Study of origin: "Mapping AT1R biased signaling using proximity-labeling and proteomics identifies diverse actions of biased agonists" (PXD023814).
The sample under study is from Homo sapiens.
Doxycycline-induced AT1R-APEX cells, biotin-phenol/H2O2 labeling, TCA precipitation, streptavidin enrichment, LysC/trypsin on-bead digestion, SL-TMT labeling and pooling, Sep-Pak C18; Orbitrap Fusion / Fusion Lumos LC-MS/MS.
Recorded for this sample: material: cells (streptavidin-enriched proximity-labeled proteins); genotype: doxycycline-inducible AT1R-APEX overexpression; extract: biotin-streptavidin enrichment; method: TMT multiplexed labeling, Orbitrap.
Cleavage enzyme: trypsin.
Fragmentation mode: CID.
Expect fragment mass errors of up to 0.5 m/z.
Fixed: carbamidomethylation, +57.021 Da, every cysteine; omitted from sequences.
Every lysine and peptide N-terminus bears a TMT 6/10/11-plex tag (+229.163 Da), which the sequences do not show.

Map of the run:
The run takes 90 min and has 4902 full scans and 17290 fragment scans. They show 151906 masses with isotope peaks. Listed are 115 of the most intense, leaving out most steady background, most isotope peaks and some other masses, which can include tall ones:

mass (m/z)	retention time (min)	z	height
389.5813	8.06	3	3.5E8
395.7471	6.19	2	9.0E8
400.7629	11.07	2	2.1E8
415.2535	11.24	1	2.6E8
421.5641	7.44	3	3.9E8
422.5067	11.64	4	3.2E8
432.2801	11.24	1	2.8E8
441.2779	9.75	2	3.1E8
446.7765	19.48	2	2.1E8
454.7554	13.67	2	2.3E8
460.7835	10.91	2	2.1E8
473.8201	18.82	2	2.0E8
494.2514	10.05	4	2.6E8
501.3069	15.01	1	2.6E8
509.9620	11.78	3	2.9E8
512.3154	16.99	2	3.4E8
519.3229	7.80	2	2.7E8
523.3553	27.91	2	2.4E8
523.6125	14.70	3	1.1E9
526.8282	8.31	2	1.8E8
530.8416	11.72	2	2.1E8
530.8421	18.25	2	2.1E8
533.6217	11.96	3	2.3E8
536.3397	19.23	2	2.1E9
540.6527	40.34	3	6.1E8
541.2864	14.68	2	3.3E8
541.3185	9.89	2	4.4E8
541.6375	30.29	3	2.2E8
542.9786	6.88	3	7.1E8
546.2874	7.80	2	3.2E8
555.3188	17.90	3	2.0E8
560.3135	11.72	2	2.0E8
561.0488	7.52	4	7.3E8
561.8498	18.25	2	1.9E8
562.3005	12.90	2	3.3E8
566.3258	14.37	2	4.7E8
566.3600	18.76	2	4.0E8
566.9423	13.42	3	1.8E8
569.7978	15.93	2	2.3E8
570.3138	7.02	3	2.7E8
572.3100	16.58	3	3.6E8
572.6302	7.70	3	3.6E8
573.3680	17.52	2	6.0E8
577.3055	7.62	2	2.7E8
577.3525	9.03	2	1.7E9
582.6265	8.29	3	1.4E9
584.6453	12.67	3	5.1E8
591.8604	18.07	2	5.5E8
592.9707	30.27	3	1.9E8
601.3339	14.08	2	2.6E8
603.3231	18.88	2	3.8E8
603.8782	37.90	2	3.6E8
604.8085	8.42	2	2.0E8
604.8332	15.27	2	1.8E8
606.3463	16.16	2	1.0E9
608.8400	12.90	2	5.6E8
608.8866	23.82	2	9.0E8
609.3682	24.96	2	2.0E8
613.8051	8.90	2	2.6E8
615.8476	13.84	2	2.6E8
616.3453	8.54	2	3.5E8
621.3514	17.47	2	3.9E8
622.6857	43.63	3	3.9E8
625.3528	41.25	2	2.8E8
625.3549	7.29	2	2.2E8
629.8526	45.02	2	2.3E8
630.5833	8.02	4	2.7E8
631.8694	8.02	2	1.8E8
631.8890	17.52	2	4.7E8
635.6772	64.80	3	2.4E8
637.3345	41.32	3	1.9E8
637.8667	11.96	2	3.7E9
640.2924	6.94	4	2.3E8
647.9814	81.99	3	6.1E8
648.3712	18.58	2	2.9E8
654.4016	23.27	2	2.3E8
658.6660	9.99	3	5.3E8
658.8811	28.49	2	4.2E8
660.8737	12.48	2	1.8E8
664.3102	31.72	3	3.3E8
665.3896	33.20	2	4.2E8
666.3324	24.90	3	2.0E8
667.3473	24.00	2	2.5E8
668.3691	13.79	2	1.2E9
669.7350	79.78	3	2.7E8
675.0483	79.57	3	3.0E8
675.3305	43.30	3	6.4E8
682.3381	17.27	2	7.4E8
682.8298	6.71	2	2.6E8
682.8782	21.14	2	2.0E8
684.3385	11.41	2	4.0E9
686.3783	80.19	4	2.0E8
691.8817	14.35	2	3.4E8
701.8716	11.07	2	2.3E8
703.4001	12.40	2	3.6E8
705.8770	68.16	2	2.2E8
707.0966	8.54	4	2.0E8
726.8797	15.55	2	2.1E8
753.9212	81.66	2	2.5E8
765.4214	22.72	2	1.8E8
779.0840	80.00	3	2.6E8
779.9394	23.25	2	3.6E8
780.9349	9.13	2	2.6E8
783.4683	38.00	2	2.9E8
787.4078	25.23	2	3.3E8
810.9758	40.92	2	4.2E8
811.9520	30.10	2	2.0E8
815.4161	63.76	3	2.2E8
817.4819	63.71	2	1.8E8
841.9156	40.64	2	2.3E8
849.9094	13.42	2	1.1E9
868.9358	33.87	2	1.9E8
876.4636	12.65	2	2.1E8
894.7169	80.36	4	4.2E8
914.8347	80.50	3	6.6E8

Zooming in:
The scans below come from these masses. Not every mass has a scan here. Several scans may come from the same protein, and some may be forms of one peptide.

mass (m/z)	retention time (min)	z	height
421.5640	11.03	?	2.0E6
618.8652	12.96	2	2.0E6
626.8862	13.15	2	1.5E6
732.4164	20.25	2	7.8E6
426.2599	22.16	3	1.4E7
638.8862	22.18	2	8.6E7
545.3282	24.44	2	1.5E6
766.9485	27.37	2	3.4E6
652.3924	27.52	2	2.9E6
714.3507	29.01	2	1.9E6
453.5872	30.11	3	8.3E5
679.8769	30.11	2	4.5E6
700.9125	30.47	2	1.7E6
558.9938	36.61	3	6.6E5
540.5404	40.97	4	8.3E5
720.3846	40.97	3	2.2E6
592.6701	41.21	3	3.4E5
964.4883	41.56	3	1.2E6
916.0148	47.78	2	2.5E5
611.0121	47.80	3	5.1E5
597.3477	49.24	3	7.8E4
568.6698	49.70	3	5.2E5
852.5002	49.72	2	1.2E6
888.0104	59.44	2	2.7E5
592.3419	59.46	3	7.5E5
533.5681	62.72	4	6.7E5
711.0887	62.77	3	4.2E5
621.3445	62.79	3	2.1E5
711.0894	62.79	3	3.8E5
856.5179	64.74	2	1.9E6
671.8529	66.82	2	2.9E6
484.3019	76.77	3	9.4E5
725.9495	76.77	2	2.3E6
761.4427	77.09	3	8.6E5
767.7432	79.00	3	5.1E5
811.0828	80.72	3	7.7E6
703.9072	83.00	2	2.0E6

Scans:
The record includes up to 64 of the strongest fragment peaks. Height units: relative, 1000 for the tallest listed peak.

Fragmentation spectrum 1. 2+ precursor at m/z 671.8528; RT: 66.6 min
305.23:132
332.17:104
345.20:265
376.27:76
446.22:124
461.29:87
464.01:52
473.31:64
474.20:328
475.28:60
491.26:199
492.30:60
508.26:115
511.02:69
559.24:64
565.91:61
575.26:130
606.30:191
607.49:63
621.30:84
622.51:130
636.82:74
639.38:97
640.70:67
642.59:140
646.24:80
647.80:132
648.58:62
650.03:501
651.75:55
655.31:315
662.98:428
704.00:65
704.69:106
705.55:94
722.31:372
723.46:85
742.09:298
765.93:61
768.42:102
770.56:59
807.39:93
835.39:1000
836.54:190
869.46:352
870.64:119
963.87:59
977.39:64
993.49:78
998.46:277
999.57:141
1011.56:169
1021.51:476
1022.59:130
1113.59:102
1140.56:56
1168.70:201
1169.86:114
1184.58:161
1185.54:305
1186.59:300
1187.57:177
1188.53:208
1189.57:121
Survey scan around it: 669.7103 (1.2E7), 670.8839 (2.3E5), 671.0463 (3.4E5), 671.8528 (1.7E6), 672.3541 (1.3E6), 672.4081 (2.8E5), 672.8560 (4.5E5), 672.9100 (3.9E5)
Rank 1: DETFLWFR (confidence 99%)
Ion assignments: y2-NH3 305.23; b1 345.20; a2 446.22; b2 474.20; b2 isotope 475.28; y3-NH3 491.26; y3-NH3 isotope 492.30; y3 508.26; b3 575.26; y4 621.30; precursor-H2O++ 662.98; b4 722.31; b4 isotope 723.46; y5 768.42; a5 807.39; b5 835.39; b5 isotope 836.54; y6 869.46; y6 isotope 870.64; a6 993.49; y7 998.46; y7 isotope 999.57; b6 1021.51; b6 isotope 1022.59; a7 1140.56; b7 1168.70; b7 isotope 1169.86

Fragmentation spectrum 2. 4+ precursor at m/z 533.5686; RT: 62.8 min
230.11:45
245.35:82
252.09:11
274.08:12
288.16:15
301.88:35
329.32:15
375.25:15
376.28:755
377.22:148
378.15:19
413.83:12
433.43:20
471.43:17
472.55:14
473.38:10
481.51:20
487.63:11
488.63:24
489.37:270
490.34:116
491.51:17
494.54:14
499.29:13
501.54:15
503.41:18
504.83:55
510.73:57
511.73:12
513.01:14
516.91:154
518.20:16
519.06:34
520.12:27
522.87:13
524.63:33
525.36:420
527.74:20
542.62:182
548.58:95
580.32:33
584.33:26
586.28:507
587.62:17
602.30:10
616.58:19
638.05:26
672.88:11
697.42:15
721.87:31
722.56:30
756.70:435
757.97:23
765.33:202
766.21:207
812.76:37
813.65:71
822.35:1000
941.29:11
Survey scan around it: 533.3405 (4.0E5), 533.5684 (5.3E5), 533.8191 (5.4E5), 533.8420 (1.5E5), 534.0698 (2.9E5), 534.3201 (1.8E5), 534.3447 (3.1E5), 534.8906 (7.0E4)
Rank 1: VPTGLEDPHVPASLLK (confidence 99%)
Ion assignments: y2++ 245.35; y3++ 301.88; y1 376.28; y1 isotope 377.22; y2 489.37; y2 isotope 490.34; y12+++ 516.91; b4 584.33; b10++ 638.05; b12++ 721.87; b13-H2O++ 756.70; b13++ 765.33; b14++ 822.35

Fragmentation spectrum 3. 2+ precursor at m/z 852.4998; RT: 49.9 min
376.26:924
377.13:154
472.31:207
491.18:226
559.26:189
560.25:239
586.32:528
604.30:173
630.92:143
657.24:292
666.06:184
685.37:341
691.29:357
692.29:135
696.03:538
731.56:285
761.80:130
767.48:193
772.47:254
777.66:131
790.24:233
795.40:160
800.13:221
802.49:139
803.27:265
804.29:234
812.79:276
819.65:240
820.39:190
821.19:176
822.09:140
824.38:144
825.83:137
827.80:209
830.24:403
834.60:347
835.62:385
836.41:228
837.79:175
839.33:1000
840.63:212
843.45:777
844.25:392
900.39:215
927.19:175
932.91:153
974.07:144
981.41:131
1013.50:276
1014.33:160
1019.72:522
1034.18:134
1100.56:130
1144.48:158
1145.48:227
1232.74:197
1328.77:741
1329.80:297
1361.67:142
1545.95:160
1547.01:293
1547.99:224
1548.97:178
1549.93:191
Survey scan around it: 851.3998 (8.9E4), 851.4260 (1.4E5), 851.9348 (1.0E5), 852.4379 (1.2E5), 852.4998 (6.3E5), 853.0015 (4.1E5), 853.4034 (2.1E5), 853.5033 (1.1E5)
Rank 1: LENVSQLSLDK (confidence 99%)
Ion assignments: y1 376.26; y1 isotope 377.13; b2 472.31; y2 491.18; b3 586.32; y3 604.30; b4 685.37; y4 691.29; y4 isotope 692.29; b5 772.47; precursor-H2O++ 843.45; b6 900.39; b7 1013.50; b7 isotope 1014.33; y7 1019.72; b8 1100.56; y9 1232.74; b10 1328.77; b10 isotope 1329.80; y10 1361.67

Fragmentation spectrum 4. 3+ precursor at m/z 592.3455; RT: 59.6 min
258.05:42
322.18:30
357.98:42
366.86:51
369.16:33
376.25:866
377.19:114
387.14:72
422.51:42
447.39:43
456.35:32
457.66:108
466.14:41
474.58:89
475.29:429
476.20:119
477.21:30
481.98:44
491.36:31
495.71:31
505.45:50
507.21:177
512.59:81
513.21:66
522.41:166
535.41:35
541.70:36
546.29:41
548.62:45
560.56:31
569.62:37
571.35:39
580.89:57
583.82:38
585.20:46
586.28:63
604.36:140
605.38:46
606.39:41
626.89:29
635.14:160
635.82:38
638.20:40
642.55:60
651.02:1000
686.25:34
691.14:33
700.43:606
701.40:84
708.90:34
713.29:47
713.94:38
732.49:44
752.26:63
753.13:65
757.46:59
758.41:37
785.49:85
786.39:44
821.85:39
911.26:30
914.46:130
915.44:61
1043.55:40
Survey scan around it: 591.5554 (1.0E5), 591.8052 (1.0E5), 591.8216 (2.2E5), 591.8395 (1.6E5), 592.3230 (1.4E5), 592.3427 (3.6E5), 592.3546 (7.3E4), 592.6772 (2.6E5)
Rank 1: LLESLEEQEVK (confidence 99%)
Ion assignments: y1 376.25; y1 isotope 377.19; b2 456.35; b6++ 457.66; y2 475.29; y2 isotope 476.20; y6++ 495.71; b7++ 522.41; y3 604.36; y3 isotope 605.38; b9++ 651.02; b10++ 700.43; y4 732.49; b5 785.49; b5 isotope 786.39; b6 914.46; b6 isotope 915.44; b7 1043.55

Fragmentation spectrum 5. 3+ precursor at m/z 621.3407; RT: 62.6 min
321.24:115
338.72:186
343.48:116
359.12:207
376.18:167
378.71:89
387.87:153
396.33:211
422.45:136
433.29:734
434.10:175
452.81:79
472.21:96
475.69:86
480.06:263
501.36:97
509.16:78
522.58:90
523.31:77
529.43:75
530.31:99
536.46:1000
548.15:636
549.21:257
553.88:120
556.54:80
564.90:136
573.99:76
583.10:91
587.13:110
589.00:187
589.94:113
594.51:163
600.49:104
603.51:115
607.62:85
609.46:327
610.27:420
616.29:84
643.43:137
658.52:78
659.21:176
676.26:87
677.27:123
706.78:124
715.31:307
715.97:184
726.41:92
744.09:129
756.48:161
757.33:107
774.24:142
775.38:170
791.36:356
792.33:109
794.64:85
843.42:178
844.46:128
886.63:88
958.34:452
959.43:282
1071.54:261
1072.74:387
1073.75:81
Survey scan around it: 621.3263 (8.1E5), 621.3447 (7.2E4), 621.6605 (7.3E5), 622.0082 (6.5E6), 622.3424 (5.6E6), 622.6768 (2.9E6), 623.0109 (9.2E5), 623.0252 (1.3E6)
Rank 1: IWNLSDIDQDGK (confidence 99%)
Ion assignments: y4++ 338.72; y1 376.18; y5++ 396.33; y2 433.29; y2 isotope 434.10; y6++ 452.81; a2 or y7-H2O++ 501.36; b2 529.43; b7++ 536.46; y3 548.15; y3 isotope 549.21; y8++ 553.88; y9++ 610.27; y4 676.26; b10++ 715.31; b11++ 744.09; b4 756.48; y5 791.36; y5 isotope 792.33; b5 843.42; b6 958.34; b6 isotope 959.43; b7 1071.54

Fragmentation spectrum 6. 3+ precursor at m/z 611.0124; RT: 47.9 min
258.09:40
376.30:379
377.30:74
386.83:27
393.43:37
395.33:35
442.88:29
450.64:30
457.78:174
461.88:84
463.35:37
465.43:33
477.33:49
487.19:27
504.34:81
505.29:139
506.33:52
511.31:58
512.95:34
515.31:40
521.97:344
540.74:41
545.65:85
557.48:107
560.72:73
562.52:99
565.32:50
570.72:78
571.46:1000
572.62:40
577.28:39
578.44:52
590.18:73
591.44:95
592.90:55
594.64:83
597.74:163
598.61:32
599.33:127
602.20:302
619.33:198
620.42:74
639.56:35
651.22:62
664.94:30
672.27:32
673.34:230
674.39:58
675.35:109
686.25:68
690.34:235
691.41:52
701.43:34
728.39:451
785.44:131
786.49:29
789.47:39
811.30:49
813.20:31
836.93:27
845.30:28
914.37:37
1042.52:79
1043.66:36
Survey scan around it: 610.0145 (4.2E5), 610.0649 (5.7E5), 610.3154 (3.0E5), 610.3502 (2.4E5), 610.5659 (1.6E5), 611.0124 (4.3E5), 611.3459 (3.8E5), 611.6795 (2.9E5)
Rank 1: LDVEVEQVANEK (confidence 99%)
Ion assignments: y1 376.30; y1 isotope 377.30; b6++ 457.78; y2 505.29; y2 isotope 506.33; b7++ 521.97; b8-H2O++ 562.52; b8++ 571.46; b9-H2O++ 597.74; y3 619.33; y3 isotope 620.42; y4-NH3 673.34; y4-NH3 isotope 674.39; y4 690.34; y4 isotope 691.41; b11++ 728.39; b5 785.44; b5 isotope 786.49; y5 789.47; b7 1042.52; b7 isotope 1043.66

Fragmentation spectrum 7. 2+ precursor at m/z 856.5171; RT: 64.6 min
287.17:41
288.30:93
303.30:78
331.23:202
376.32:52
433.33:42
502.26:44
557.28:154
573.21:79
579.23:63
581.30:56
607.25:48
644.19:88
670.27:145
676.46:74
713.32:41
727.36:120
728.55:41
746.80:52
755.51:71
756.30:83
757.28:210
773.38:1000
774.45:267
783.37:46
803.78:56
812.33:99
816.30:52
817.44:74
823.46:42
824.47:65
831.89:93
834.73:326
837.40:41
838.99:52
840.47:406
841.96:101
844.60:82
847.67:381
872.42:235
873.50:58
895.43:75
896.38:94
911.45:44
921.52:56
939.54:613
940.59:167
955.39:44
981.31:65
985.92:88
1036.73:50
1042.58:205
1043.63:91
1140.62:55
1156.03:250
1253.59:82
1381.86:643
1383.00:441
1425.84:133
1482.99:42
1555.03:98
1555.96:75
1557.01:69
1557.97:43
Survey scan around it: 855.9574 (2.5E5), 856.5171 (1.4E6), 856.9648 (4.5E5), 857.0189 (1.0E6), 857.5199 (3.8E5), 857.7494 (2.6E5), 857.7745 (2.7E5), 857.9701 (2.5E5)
Rank 1: TPELGIVPPPPIPR (confidence 99%)
Ion assignments: a1 303.30; b1 331.23; b3 557.28; y5 579.23; b4 670.27; y6 676.46; b5 727.36; b5 isotope 728.55; y7-H2O 755.51; y7 773.38; y7 isotope 774.45; a6 812.33; b6-NH3 823.46; b6 840.47; precursor-H2O++ 847.67; y8 872.42; y8 isotope 873.50; a7 911.45; b7-H2O 921.52; b7 939.54; b7 isotope 940.59; b8 1036.73; y10 1042.58; y10 isotope 1043.63; y13 1381.86; y13 isotope 1383.00

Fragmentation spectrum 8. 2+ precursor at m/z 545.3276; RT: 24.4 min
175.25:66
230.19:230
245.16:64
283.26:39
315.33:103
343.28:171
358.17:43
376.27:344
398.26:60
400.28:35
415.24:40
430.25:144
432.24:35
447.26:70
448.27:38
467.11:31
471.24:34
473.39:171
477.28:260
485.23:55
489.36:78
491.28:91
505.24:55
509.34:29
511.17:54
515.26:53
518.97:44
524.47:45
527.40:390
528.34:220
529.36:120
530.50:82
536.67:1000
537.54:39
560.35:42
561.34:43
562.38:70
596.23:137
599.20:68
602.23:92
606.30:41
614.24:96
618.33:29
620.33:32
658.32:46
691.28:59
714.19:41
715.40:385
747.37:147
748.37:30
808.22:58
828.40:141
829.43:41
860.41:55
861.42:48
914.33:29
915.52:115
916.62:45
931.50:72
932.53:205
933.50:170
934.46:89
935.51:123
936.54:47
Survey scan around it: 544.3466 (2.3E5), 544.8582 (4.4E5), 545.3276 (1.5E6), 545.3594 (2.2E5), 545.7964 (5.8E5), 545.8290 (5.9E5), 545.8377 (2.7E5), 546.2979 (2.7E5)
Rank 1: ISDLGLSR (confidence 95%)
Ion assignments: y2-NH3 245.16; a1 315.33; b1 343.28; y3-NH3 358.17; y4-NH3 415.24; b2 430.25; y4 432.24; precursor-H2O++ 536.67; b4 658.32; b5 715.40; y7 747.37; y7 isotope 748.37; b6 828.40; b6 isotope 829.43; b7 915.52; b7 isotope 916.62

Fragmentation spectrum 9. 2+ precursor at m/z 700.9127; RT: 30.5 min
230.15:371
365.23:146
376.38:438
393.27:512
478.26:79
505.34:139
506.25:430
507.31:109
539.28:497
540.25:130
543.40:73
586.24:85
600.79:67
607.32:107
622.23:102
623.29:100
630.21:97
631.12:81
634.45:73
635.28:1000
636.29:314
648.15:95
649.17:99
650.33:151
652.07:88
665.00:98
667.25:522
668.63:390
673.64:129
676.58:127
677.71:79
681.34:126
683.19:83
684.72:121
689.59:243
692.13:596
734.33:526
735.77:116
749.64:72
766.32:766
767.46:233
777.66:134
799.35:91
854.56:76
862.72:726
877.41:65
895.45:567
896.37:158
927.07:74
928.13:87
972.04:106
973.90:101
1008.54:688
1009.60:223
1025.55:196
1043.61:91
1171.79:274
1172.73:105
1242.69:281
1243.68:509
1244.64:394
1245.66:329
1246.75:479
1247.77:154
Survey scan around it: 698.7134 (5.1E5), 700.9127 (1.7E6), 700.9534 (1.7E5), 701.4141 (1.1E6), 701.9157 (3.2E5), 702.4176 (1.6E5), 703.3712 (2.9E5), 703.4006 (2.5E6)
Rank 1: YLEVQYK (confidence 99%)
Ion assignments: a1 365.23; y1 376.38; b1 393.27; a2 478.26; b2 506.25; b2 isotope 507.31; y2 539.28; y2 isotope 540.25; a3 607.32; b3 635.28; b3 isotope 636.29; y3-NH3 650.33; y3 667.25; precursor-H2O++ 692.13; b4 734.33; y4 766.32; y4 isotope 767.46; y5-H2O 877.41; y5 895.45; y5 isotope 896.37; y6 1008.54; y6 isotope 1009.60; b6 1025.55

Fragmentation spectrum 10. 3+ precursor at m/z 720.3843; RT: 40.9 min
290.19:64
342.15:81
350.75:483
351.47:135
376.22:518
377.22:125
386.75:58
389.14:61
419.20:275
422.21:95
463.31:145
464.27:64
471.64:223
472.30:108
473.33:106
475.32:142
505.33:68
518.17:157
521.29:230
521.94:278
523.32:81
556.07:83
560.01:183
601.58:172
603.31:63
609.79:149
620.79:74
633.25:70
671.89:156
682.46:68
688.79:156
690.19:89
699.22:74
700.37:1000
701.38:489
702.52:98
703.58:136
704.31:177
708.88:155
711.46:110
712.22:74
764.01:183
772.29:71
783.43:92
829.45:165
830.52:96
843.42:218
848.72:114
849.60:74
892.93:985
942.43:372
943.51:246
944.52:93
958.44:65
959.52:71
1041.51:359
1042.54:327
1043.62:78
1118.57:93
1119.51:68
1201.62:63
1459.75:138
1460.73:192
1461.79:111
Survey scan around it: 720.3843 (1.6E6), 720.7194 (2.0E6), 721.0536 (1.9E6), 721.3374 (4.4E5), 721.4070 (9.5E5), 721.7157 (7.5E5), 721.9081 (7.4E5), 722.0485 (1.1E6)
Rank 1: GENLEAVVCEEPQVK (confidence 99%)
Ion assignments: y4++ 350.75; y1 376.22; y1 isotope 377.22; b5++ 386.75; b6++ 422.21; b7++ 471.64; y2 475.32; b8++ 521.29; y7++ 560.01; b9++ 601.58; y3 603.31; y8++ 609.79; y4-H2O 682.46; y4 700.37; y4 isotope 701.38; b5 772.29; y5 829.45; y5 isotope 830.52; b6 843.42; b14++ 892.93; b7 942.43; b7 isotope 943.51; y6 958.44; b8 1041.51; y7 1118.57; y7 isotope 1119.51; b9 1201.62; b11 1459.75

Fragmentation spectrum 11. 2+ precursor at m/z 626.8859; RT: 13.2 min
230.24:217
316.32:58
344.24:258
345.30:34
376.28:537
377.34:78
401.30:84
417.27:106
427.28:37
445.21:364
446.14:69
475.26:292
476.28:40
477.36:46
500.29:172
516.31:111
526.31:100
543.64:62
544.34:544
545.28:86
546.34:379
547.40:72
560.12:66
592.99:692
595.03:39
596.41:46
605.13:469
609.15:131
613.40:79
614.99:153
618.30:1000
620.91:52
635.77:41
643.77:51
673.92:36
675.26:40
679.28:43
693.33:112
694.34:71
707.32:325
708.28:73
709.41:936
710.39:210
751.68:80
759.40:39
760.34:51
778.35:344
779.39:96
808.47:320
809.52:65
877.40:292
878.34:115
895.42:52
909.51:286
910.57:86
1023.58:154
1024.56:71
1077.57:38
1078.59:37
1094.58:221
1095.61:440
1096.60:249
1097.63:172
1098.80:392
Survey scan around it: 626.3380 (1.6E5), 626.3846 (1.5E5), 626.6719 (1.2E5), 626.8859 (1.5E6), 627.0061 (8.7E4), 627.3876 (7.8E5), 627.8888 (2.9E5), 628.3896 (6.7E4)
Rank 1: NTVYAVK (confidence 99%)
Ion assignments: a1 316.32; b1 344.24; y1 376.28; y1 isotope 377.34; a2 417.27; b2-H2O 427.28; b2 445.21; b2 isotope 446.14; y2 475.26; y2 isotope 476.28; a3 516.31; b3-H2O 526.31; b3 544.34; b3 isotope 545.28; y3 546.34; y3 isotope 547.40; precursor-H2O++ 618.30; b4 707.32; b4 isotope 708.28; y4 709.41; y4 isotope 710.39; b5-H2O 760.34; b5 778.35; b5 isotope 779.39; y5 808.47; y5 isotope 809.52; b6 877.40; b6 isotope 878.34; y6 909.51; y6 isotope 910.57

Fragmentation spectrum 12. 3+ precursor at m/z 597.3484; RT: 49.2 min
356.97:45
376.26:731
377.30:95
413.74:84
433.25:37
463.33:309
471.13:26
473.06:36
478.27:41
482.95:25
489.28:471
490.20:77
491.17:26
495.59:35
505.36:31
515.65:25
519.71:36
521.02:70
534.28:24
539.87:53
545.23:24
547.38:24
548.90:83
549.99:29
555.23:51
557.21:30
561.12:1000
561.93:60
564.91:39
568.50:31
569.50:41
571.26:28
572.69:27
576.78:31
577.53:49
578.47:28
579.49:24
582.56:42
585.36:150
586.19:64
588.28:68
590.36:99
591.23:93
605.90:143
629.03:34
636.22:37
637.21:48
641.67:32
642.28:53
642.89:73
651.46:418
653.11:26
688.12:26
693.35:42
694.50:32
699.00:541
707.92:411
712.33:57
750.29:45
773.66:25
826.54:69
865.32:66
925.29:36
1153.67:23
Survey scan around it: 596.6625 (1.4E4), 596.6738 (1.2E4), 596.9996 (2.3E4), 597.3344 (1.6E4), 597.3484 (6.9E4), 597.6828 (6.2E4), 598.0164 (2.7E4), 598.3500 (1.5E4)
Rank 1: QLQINVDCTLK (confidence 99%)
Ion assignments: y1 376.26; y1 isotope 377.30; b5++ 413.74; y5++ 433.25; b6++ 463.33; y6++ 482.95; y2 489.28; y2 isotope 490.20; y7++ 539.87; y3 590.36; b9++ 651.46; b10-H2O++ 699.00; b10++ 707.92; b4 712.33; y4 750.29; b5 826.54; y5 865.32

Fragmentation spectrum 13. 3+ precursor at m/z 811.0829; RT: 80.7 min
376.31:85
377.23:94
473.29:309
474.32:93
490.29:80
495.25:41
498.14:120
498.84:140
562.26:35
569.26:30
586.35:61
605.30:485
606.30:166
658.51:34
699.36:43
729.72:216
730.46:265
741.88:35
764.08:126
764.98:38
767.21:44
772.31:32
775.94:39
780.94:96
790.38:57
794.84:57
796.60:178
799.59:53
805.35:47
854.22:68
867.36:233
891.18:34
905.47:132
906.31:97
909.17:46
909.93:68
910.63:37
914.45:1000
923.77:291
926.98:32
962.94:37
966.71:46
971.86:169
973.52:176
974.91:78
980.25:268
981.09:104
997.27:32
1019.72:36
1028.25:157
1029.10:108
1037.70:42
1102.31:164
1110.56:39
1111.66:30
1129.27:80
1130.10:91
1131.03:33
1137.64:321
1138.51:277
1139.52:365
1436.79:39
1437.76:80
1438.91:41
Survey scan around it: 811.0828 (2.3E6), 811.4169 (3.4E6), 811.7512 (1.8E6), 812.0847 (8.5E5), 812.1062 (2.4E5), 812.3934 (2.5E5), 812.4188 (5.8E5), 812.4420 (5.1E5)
Rank 1: FLDGNEMTLADCNLLPK with a sodium ion in place of a proton (+21.982 Da) (unlocalised) (confidence 90%)
Ion assignments: y1 376.31; b1 377.23; y2 473.29; y2 isotope 474.32; b2 490.29; y3 586.35; b3 605.30; b3 isotope 606.30; y4 699.36; b11++ 729.72; y11++ 764.08; b13++ 867.36; b6 905.47; b6 isotope 906.31; y14++ or b14-H2O++ 914.45; b14++ 923.77; y15++ 971.86; y6 973.52; b15++ 980.25; y16++ 1028.25; y7 1110.56; y7 isotope 1111.66; b8 1137.64; b8 isotope 1138.51

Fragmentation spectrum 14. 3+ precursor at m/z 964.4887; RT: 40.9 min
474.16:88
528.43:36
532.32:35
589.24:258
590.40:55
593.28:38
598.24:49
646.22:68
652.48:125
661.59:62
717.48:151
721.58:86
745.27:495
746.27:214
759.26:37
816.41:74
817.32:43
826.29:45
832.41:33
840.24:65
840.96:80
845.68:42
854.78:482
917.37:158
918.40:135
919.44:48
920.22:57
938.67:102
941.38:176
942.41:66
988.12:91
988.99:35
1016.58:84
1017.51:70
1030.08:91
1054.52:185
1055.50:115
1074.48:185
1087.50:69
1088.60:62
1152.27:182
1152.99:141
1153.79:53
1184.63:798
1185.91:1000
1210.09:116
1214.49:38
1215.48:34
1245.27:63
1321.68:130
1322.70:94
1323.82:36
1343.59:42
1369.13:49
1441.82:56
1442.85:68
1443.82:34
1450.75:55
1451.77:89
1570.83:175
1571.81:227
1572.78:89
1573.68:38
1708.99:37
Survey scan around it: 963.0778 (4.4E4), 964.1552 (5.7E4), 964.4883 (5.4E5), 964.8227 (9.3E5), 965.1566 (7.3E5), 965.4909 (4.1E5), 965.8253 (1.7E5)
Rank 1: EDDGVPVICQVEHPAVTGNLQTQR (confidence 99%)
Ion assignments: b2 474.16; y4 532.32; b3 589.24; b3 isotope 590.40; b4 646.22; y12-H2O++ 652.48; y12++ 661.59; b11++ 721.58; b5 745.27; b5 isotope 746.27; y6 759.26; y7 816.41; y7 isotope 817.32; b13++ 854.78; y8 917.37; b15++ 938.67; b7 941.38; b7 isotope 942.41; b16++ 988.12; y9 1016.58; b8 1054.52; b8 isotope 1055.50; y19++ 1074.48; y10 1087.50; y21++ 1152.27; y11 1184.63; y22++ 1210.09; b9 1214.49; b9 isotope 1215.48; y12 1321.68; y12 isotope 1322.70; b11 1441.82; y13 1450.75; b12 1570.83

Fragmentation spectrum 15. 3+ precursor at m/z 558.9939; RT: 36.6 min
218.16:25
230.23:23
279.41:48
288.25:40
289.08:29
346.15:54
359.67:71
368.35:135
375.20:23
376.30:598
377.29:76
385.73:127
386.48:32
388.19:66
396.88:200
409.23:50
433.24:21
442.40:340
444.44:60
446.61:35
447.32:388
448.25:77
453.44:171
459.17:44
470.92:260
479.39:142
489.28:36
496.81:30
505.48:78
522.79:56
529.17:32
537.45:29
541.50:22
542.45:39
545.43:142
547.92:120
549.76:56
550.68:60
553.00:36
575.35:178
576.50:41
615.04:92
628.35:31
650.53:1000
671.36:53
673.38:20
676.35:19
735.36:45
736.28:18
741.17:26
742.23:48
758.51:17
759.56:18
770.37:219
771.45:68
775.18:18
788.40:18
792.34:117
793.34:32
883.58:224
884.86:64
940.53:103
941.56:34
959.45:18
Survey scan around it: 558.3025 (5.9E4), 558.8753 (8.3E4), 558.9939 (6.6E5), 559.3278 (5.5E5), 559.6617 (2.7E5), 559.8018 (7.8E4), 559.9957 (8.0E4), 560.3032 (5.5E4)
Rank 1: LAQEVLGCQAK (confidence 99%)
Ion assignments: y4++ 368.35; y1 376.30; y1 isotope 377.29; b5++ 385.73; y5++ 396.88; b6++ 442.40; y2 447.32; y2 isotope 448.25; y6++ 453.44; b7++ 470.92; y3 575.35; y3 isotope 576.50; b9++ 615.04; b10++ 650.53; b4 671.36; y4 735.36; y4 isotope 736.28; b5 770.37; b5 isotope 771.45; y5 792.34; y5 isotope 793.34; b6 883.58; b7 940.53; b7 isotope 941.56

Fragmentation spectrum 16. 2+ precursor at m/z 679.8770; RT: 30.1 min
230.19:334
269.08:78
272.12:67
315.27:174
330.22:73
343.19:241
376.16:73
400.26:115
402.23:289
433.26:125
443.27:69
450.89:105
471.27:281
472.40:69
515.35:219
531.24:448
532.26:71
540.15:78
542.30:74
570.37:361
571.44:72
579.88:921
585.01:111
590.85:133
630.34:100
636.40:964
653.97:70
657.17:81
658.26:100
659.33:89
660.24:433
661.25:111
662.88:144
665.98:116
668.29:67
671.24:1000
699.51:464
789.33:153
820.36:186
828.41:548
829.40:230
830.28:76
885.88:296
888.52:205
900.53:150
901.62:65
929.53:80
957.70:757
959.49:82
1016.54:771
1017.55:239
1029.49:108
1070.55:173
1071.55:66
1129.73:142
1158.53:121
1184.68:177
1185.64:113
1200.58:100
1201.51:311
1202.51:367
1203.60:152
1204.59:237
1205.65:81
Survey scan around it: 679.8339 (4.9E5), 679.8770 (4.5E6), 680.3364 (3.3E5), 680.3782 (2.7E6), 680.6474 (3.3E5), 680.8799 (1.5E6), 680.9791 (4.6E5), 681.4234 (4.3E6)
Rank 1: IGAVEEELNR (confidence 99%)
Ion assignments: y2-NH3 272.12; a1 315.27; b1 343.19; b2 400.26; y3 402.23; a3 443.27; b3 471.27; b3 isotope 472.40; y4 531.24; y4 isotope 532.26; a4 542.30; b4 570.37; b4 isotope 571.44; y5 660.24; y5 isotope 661.25; precursor-H2O++ 671.24; b5 699.51; y6 789.33; b6 828.41; b6 isotope 829.40; y7 888.52; a7 929.53; b7 957.70; y8 959.49; y9 1016.54; y9 isotope 1017.55; b8 1070.55; b8 isotope 1071.55; b9 1184.68; b9 isotope 1185.64

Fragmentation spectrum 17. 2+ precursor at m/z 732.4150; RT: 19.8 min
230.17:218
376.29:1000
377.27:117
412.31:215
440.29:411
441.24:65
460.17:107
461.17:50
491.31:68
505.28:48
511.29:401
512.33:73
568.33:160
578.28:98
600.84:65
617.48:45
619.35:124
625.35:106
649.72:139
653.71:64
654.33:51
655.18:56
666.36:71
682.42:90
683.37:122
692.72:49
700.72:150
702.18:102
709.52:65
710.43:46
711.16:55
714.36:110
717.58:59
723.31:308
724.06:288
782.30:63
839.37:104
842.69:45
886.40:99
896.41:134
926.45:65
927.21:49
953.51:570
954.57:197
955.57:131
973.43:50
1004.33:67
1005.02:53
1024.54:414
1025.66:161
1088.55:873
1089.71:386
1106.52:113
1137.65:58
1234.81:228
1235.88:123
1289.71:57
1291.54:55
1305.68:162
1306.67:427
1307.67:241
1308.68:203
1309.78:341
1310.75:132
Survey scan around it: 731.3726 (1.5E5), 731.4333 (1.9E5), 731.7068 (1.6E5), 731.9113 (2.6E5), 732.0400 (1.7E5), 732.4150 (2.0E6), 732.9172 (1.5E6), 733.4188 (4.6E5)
Rank 1: PIAGGGGFSDK (confidence 99%)
Ion assignments: y1 376.29; y1 isotope 377.27; a2 412.31; b2 440.29; b2 isotope 441.24; y2 491.31; b3 511.29; b3 isotope 512.33; b4 568.33; y3 578.28; b5 625.35; a6 654.33; b6 682.42; precursor-H2O++ 723.31; y5 782.30; y6 839.37; b8 886.40; y7 896.41; y8 953.51; y8 isotope 954.57; b9 973.43; y9 1024.54; y9 isotope 1025.66; b10 1088.55; b10 isotope 1089.71; y10 1137.65

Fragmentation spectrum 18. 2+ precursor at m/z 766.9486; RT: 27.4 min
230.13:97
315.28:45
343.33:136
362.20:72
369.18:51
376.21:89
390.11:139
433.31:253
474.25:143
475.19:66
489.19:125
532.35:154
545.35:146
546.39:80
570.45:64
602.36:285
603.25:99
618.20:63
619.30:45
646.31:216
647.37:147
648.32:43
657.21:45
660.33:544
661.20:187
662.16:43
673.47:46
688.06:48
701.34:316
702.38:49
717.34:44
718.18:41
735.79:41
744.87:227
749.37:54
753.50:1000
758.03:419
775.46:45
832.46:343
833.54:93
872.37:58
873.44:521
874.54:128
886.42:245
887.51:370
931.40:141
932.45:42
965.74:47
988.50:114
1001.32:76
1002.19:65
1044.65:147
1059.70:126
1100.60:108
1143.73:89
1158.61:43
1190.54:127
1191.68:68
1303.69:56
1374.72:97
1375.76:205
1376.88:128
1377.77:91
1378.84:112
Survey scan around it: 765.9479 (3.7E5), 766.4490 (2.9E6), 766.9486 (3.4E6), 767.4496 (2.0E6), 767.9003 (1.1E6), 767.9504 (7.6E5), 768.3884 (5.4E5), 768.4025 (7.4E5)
Rank 1: CVLVGDGAVGK (confidence 99%)
Ion assignments: a1 362.20; y1 376.21; b1 390.11; y2 433.31; b2 489.19; y3 532.35; b3 602.36; y5 660.33; y5 isotope 661.20; a4 673.47; b4 701.34; b4 isotope 702.38; precursor-H2O++ 758.03; y6 775.46; y7 832.46; y7 isotope 833.54; b6 873.44; b6 isotope 874.54; y8 931.40; y8 isotope 932.45; y9 1044.65; b9 1100.60; y10 1143.73

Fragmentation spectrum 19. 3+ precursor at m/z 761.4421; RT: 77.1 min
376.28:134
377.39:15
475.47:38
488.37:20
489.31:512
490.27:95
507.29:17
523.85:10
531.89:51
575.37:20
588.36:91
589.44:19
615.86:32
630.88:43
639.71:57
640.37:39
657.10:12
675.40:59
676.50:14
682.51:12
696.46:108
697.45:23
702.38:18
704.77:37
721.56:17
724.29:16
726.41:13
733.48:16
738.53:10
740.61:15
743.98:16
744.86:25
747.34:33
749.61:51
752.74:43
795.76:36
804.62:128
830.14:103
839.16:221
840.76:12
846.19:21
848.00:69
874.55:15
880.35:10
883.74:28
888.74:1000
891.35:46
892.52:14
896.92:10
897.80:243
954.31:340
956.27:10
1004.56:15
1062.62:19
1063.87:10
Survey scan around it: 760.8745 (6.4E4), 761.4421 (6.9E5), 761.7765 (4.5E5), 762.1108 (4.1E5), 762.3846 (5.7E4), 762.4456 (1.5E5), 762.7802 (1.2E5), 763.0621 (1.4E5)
Rank 1: LHNNQLISELESSVIK (confidence 99%)
Ion assignments: y1 376.28; y1 isotope 377.39; b6++ 475.47; y2 489.31; y2 isotope 490.27; b7++ 531.89; y3 588.36; y3 isotope 589.44; b9-H2O++ 630.88; b9++ 639.71; y4 675.40; y4 isotope 676.50; b10++ 696.46; b12++ 804.62; b13-H2O++ 839.16; b13++ 848.00; y6 891.35; y6 isotope 892.52; b14++ 897.80; b15++ 954.31

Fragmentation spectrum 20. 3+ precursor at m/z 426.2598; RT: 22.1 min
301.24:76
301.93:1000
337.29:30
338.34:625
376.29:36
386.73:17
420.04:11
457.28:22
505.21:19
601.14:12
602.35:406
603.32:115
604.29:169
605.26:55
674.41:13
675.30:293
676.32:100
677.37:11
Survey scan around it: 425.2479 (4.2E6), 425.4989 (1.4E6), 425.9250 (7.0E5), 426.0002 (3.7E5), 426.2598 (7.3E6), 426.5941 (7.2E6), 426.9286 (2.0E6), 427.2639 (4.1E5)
Rank 1: VQFAPEK (confidence 90%); alternatively QMDAILK (confidence 10%)
The fragments do not clearly separate these candidates.
Ion assignments (best match): a1 301.24; y3++ 301.93; y4++ 337.29; b4++ 338.34; y1 376.29; b2 457.28; y3 602.35; y3 isotope 603.32; b3 604.29; b3 isotope 605.26; b4 675.30; b4 isotope 676.32

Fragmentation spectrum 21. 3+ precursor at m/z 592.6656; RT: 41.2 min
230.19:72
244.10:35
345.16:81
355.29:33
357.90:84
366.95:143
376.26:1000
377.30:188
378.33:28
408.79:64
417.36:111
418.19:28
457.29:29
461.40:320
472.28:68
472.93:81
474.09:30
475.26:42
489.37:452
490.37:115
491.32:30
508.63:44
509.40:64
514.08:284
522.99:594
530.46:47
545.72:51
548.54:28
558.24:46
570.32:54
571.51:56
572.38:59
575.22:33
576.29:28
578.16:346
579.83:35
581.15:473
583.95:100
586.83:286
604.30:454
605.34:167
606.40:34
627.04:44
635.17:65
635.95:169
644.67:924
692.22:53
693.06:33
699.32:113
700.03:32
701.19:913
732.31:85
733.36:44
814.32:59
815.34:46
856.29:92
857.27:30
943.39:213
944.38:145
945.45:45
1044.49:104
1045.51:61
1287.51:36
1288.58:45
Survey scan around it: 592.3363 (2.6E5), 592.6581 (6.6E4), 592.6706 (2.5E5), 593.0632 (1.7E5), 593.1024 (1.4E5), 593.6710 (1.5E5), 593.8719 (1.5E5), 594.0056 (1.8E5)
Rank 1: INLEDETQDLK (confidence 99%)
Ion assignments: y4++ 366.95; y1 376.26; y1 isotope 377.30; y5++ 417.36; b2 457.29; y6-H2O++ 472.93; y2 489.37; y2 isotope 490.37; b7++ 522.99; b3 570.32; y3 604.30; y3 isotope 605.34; b9++ 644.67; b4 699.32; b10++ 701.19; y4 732.31; y4 isotope 733.36; b5 814.32; b6 943.39; b6 isotope 944.38; b7 1044.49; b7 isotope 1045.51; b9 1287.51

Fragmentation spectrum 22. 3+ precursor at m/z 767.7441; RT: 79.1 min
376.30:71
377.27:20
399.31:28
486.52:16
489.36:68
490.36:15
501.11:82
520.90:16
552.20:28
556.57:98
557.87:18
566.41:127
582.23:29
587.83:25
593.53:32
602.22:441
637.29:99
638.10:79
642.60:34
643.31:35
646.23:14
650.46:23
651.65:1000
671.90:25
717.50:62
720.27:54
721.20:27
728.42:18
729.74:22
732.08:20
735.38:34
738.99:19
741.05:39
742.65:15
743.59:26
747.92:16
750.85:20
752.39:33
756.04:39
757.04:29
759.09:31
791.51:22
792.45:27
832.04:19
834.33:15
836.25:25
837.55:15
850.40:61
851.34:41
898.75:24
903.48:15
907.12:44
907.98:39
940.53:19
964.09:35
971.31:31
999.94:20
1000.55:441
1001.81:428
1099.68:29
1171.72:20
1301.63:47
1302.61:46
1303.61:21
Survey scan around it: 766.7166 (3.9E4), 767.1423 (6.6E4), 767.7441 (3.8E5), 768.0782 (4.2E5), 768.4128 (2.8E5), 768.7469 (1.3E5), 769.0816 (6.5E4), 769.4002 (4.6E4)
Rank 1: VEFDNHCAVPWDILK (confidence 99%)
Ion assignments: y1 376.30; y1 isotope 377.27; y2 489.36; y2 isotope 490.36; y6++ 501.11; b7++ 566.41; b8++ 602.22; b9++ 651.65; y4 717.50; b4 720.27; b4 isotope 721.20; y11++ 791.51; b12++ 850.40; b13++ 907.12; y6 1000.55; y7 1099.68; b9 1301.63; b9 isotope 1302.61

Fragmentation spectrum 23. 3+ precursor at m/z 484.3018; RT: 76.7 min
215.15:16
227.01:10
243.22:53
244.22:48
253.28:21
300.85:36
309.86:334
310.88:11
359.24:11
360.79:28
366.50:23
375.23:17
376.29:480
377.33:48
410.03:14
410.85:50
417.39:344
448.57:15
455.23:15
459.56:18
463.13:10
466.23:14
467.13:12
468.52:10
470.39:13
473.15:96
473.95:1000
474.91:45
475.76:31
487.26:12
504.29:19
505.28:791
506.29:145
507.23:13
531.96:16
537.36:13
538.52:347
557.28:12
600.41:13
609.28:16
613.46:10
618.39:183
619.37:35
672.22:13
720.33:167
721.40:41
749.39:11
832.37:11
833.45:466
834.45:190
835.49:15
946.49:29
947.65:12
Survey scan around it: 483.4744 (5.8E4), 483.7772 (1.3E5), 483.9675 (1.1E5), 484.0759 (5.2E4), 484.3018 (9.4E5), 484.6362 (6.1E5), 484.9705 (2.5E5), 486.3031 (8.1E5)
Rank 1: IVDYLLEK (confidence 98%)
Ion assignments: y2++ 253.28; y3++ 309.86; b4++ 360.79; y4++ 366.50; y1 376.29; y1 isotope 377.33; b5++ 417.39; b6++ 473.95; y2 505.28; y2 isotope 506.29; b7++ 538.52; y3 618.39; y3 isotope 619.37; b4 720.33; b4 isotope 721.40; b5 833.45; b5 isotope 834.45; b6 946.49; b6 isotope 947.65

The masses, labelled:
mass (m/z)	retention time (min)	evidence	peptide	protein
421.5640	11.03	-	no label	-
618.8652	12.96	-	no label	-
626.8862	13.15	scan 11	NTVYAVK	IRAK1
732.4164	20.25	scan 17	PIAGGGGFSDK	CD99L2
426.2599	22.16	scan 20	VQFAPEK	-
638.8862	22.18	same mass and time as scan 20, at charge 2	VQFAPEK	-
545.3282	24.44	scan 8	ISDLGLSR	ROR1
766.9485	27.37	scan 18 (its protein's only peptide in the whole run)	CVLVGDGAVGK	RHOU (or a close relative) (rests on one peptide)
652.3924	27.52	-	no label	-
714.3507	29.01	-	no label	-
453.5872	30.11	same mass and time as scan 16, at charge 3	IGAVEEELNR	KIF11
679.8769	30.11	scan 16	IGAVEEELNR	KIF11
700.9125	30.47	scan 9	YLEVQYK	CADM1
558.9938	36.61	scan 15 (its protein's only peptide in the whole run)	LAQEVLGCQAK	ACTMAP (rests on one peptide)
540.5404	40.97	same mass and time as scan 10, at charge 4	GENLEAVVCEEPQVK	CD99L2
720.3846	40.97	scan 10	GENLEAVVCEEPQVK	CD99L2
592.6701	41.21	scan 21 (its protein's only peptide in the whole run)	INLEDETQDLK	ANKRD26 (rests on one peptide)
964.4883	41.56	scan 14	EDDGVPVICQVEHPAVTGNLQTQR	CADM1
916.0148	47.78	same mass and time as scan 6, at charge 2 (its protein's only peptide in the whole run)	LDVEVEQVANEK	GUCY1A2 (rests on one peptide)
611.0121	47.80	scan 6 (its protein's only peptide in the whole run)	LDVEVEQVANEK	GUCY1A2 (rests on one peptide)
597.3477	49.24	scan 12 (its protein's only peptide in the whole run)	QLQINVDCTLK	TAB3 (rests on one peptide)
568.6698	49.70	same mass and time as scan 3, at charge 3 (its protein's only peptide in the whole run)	LENVSQLSLDK	PARG (rests on one peptide)
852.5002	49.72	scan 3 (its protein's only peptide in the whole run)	LENVSQLSLDK	PARG (rests on one peptide)
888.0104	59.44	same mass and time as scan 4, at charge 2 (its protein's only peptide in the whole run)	LLESLEEQEVK	ANKRD46 (rests on one peptide)
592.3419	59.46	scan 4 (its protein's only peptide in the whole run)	LLESLEEQEVK	ANKRD46 (rests on one peptide)
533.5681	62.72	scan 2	VPTGLEDPHVPASLLK	ARHGAP39
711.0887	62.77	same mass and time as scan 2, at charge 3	VPTGLEDPHVPASLLK	ARHGAP39
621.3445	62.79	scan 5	IWNLSDIDQDGK	ITSN1
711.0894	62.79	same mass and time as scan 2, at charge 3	VPTGLEDPHVPASLLK	ARHGAP39
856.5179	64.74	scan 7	TPELGIVPPPPIPR	DENND1A
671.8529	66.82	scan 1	DETFLWFR	MYO10
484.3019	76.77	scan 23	IVDYLLEK	MYO10 (or a close relative)
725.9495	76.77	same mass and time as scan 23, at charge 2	IVDYLLEK	MYO10 (or a close relative)
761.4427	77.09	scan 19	LHNNQLISELESSVIK	SPECC1
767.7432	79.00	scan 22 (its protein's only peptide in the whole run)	VEFDNHCAVPWDILK	LRRC8B (rests on one peptide)
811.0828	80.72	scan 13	FLDGNEMTLADCNLLPK with a sodium ion in place of a proton (+21.982 Da); the site is not settled	CLIC4
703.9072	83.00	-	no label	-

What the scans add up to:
- Scans 1 and 23: 2 peptides of Unconventional myosin-X (MYO10, Q9HD67). These scans cover residues 240-247 and 1201-1208 of its 2058 residues. 1 of the peptides could also come from a close relative.
- Scans 9 and 14: 2 peptides of Cell adhesion molecule 1 (CADM1, Q9BY67). These scans cover residues 212-242 of its 442 residues.
- Scans 10 and 17: 2 peptides of CD99 antigen-like protein 2 (CD99L2, Q8TCZ2). These scans cover residues 138-148 and 228-242 of its 262 residues.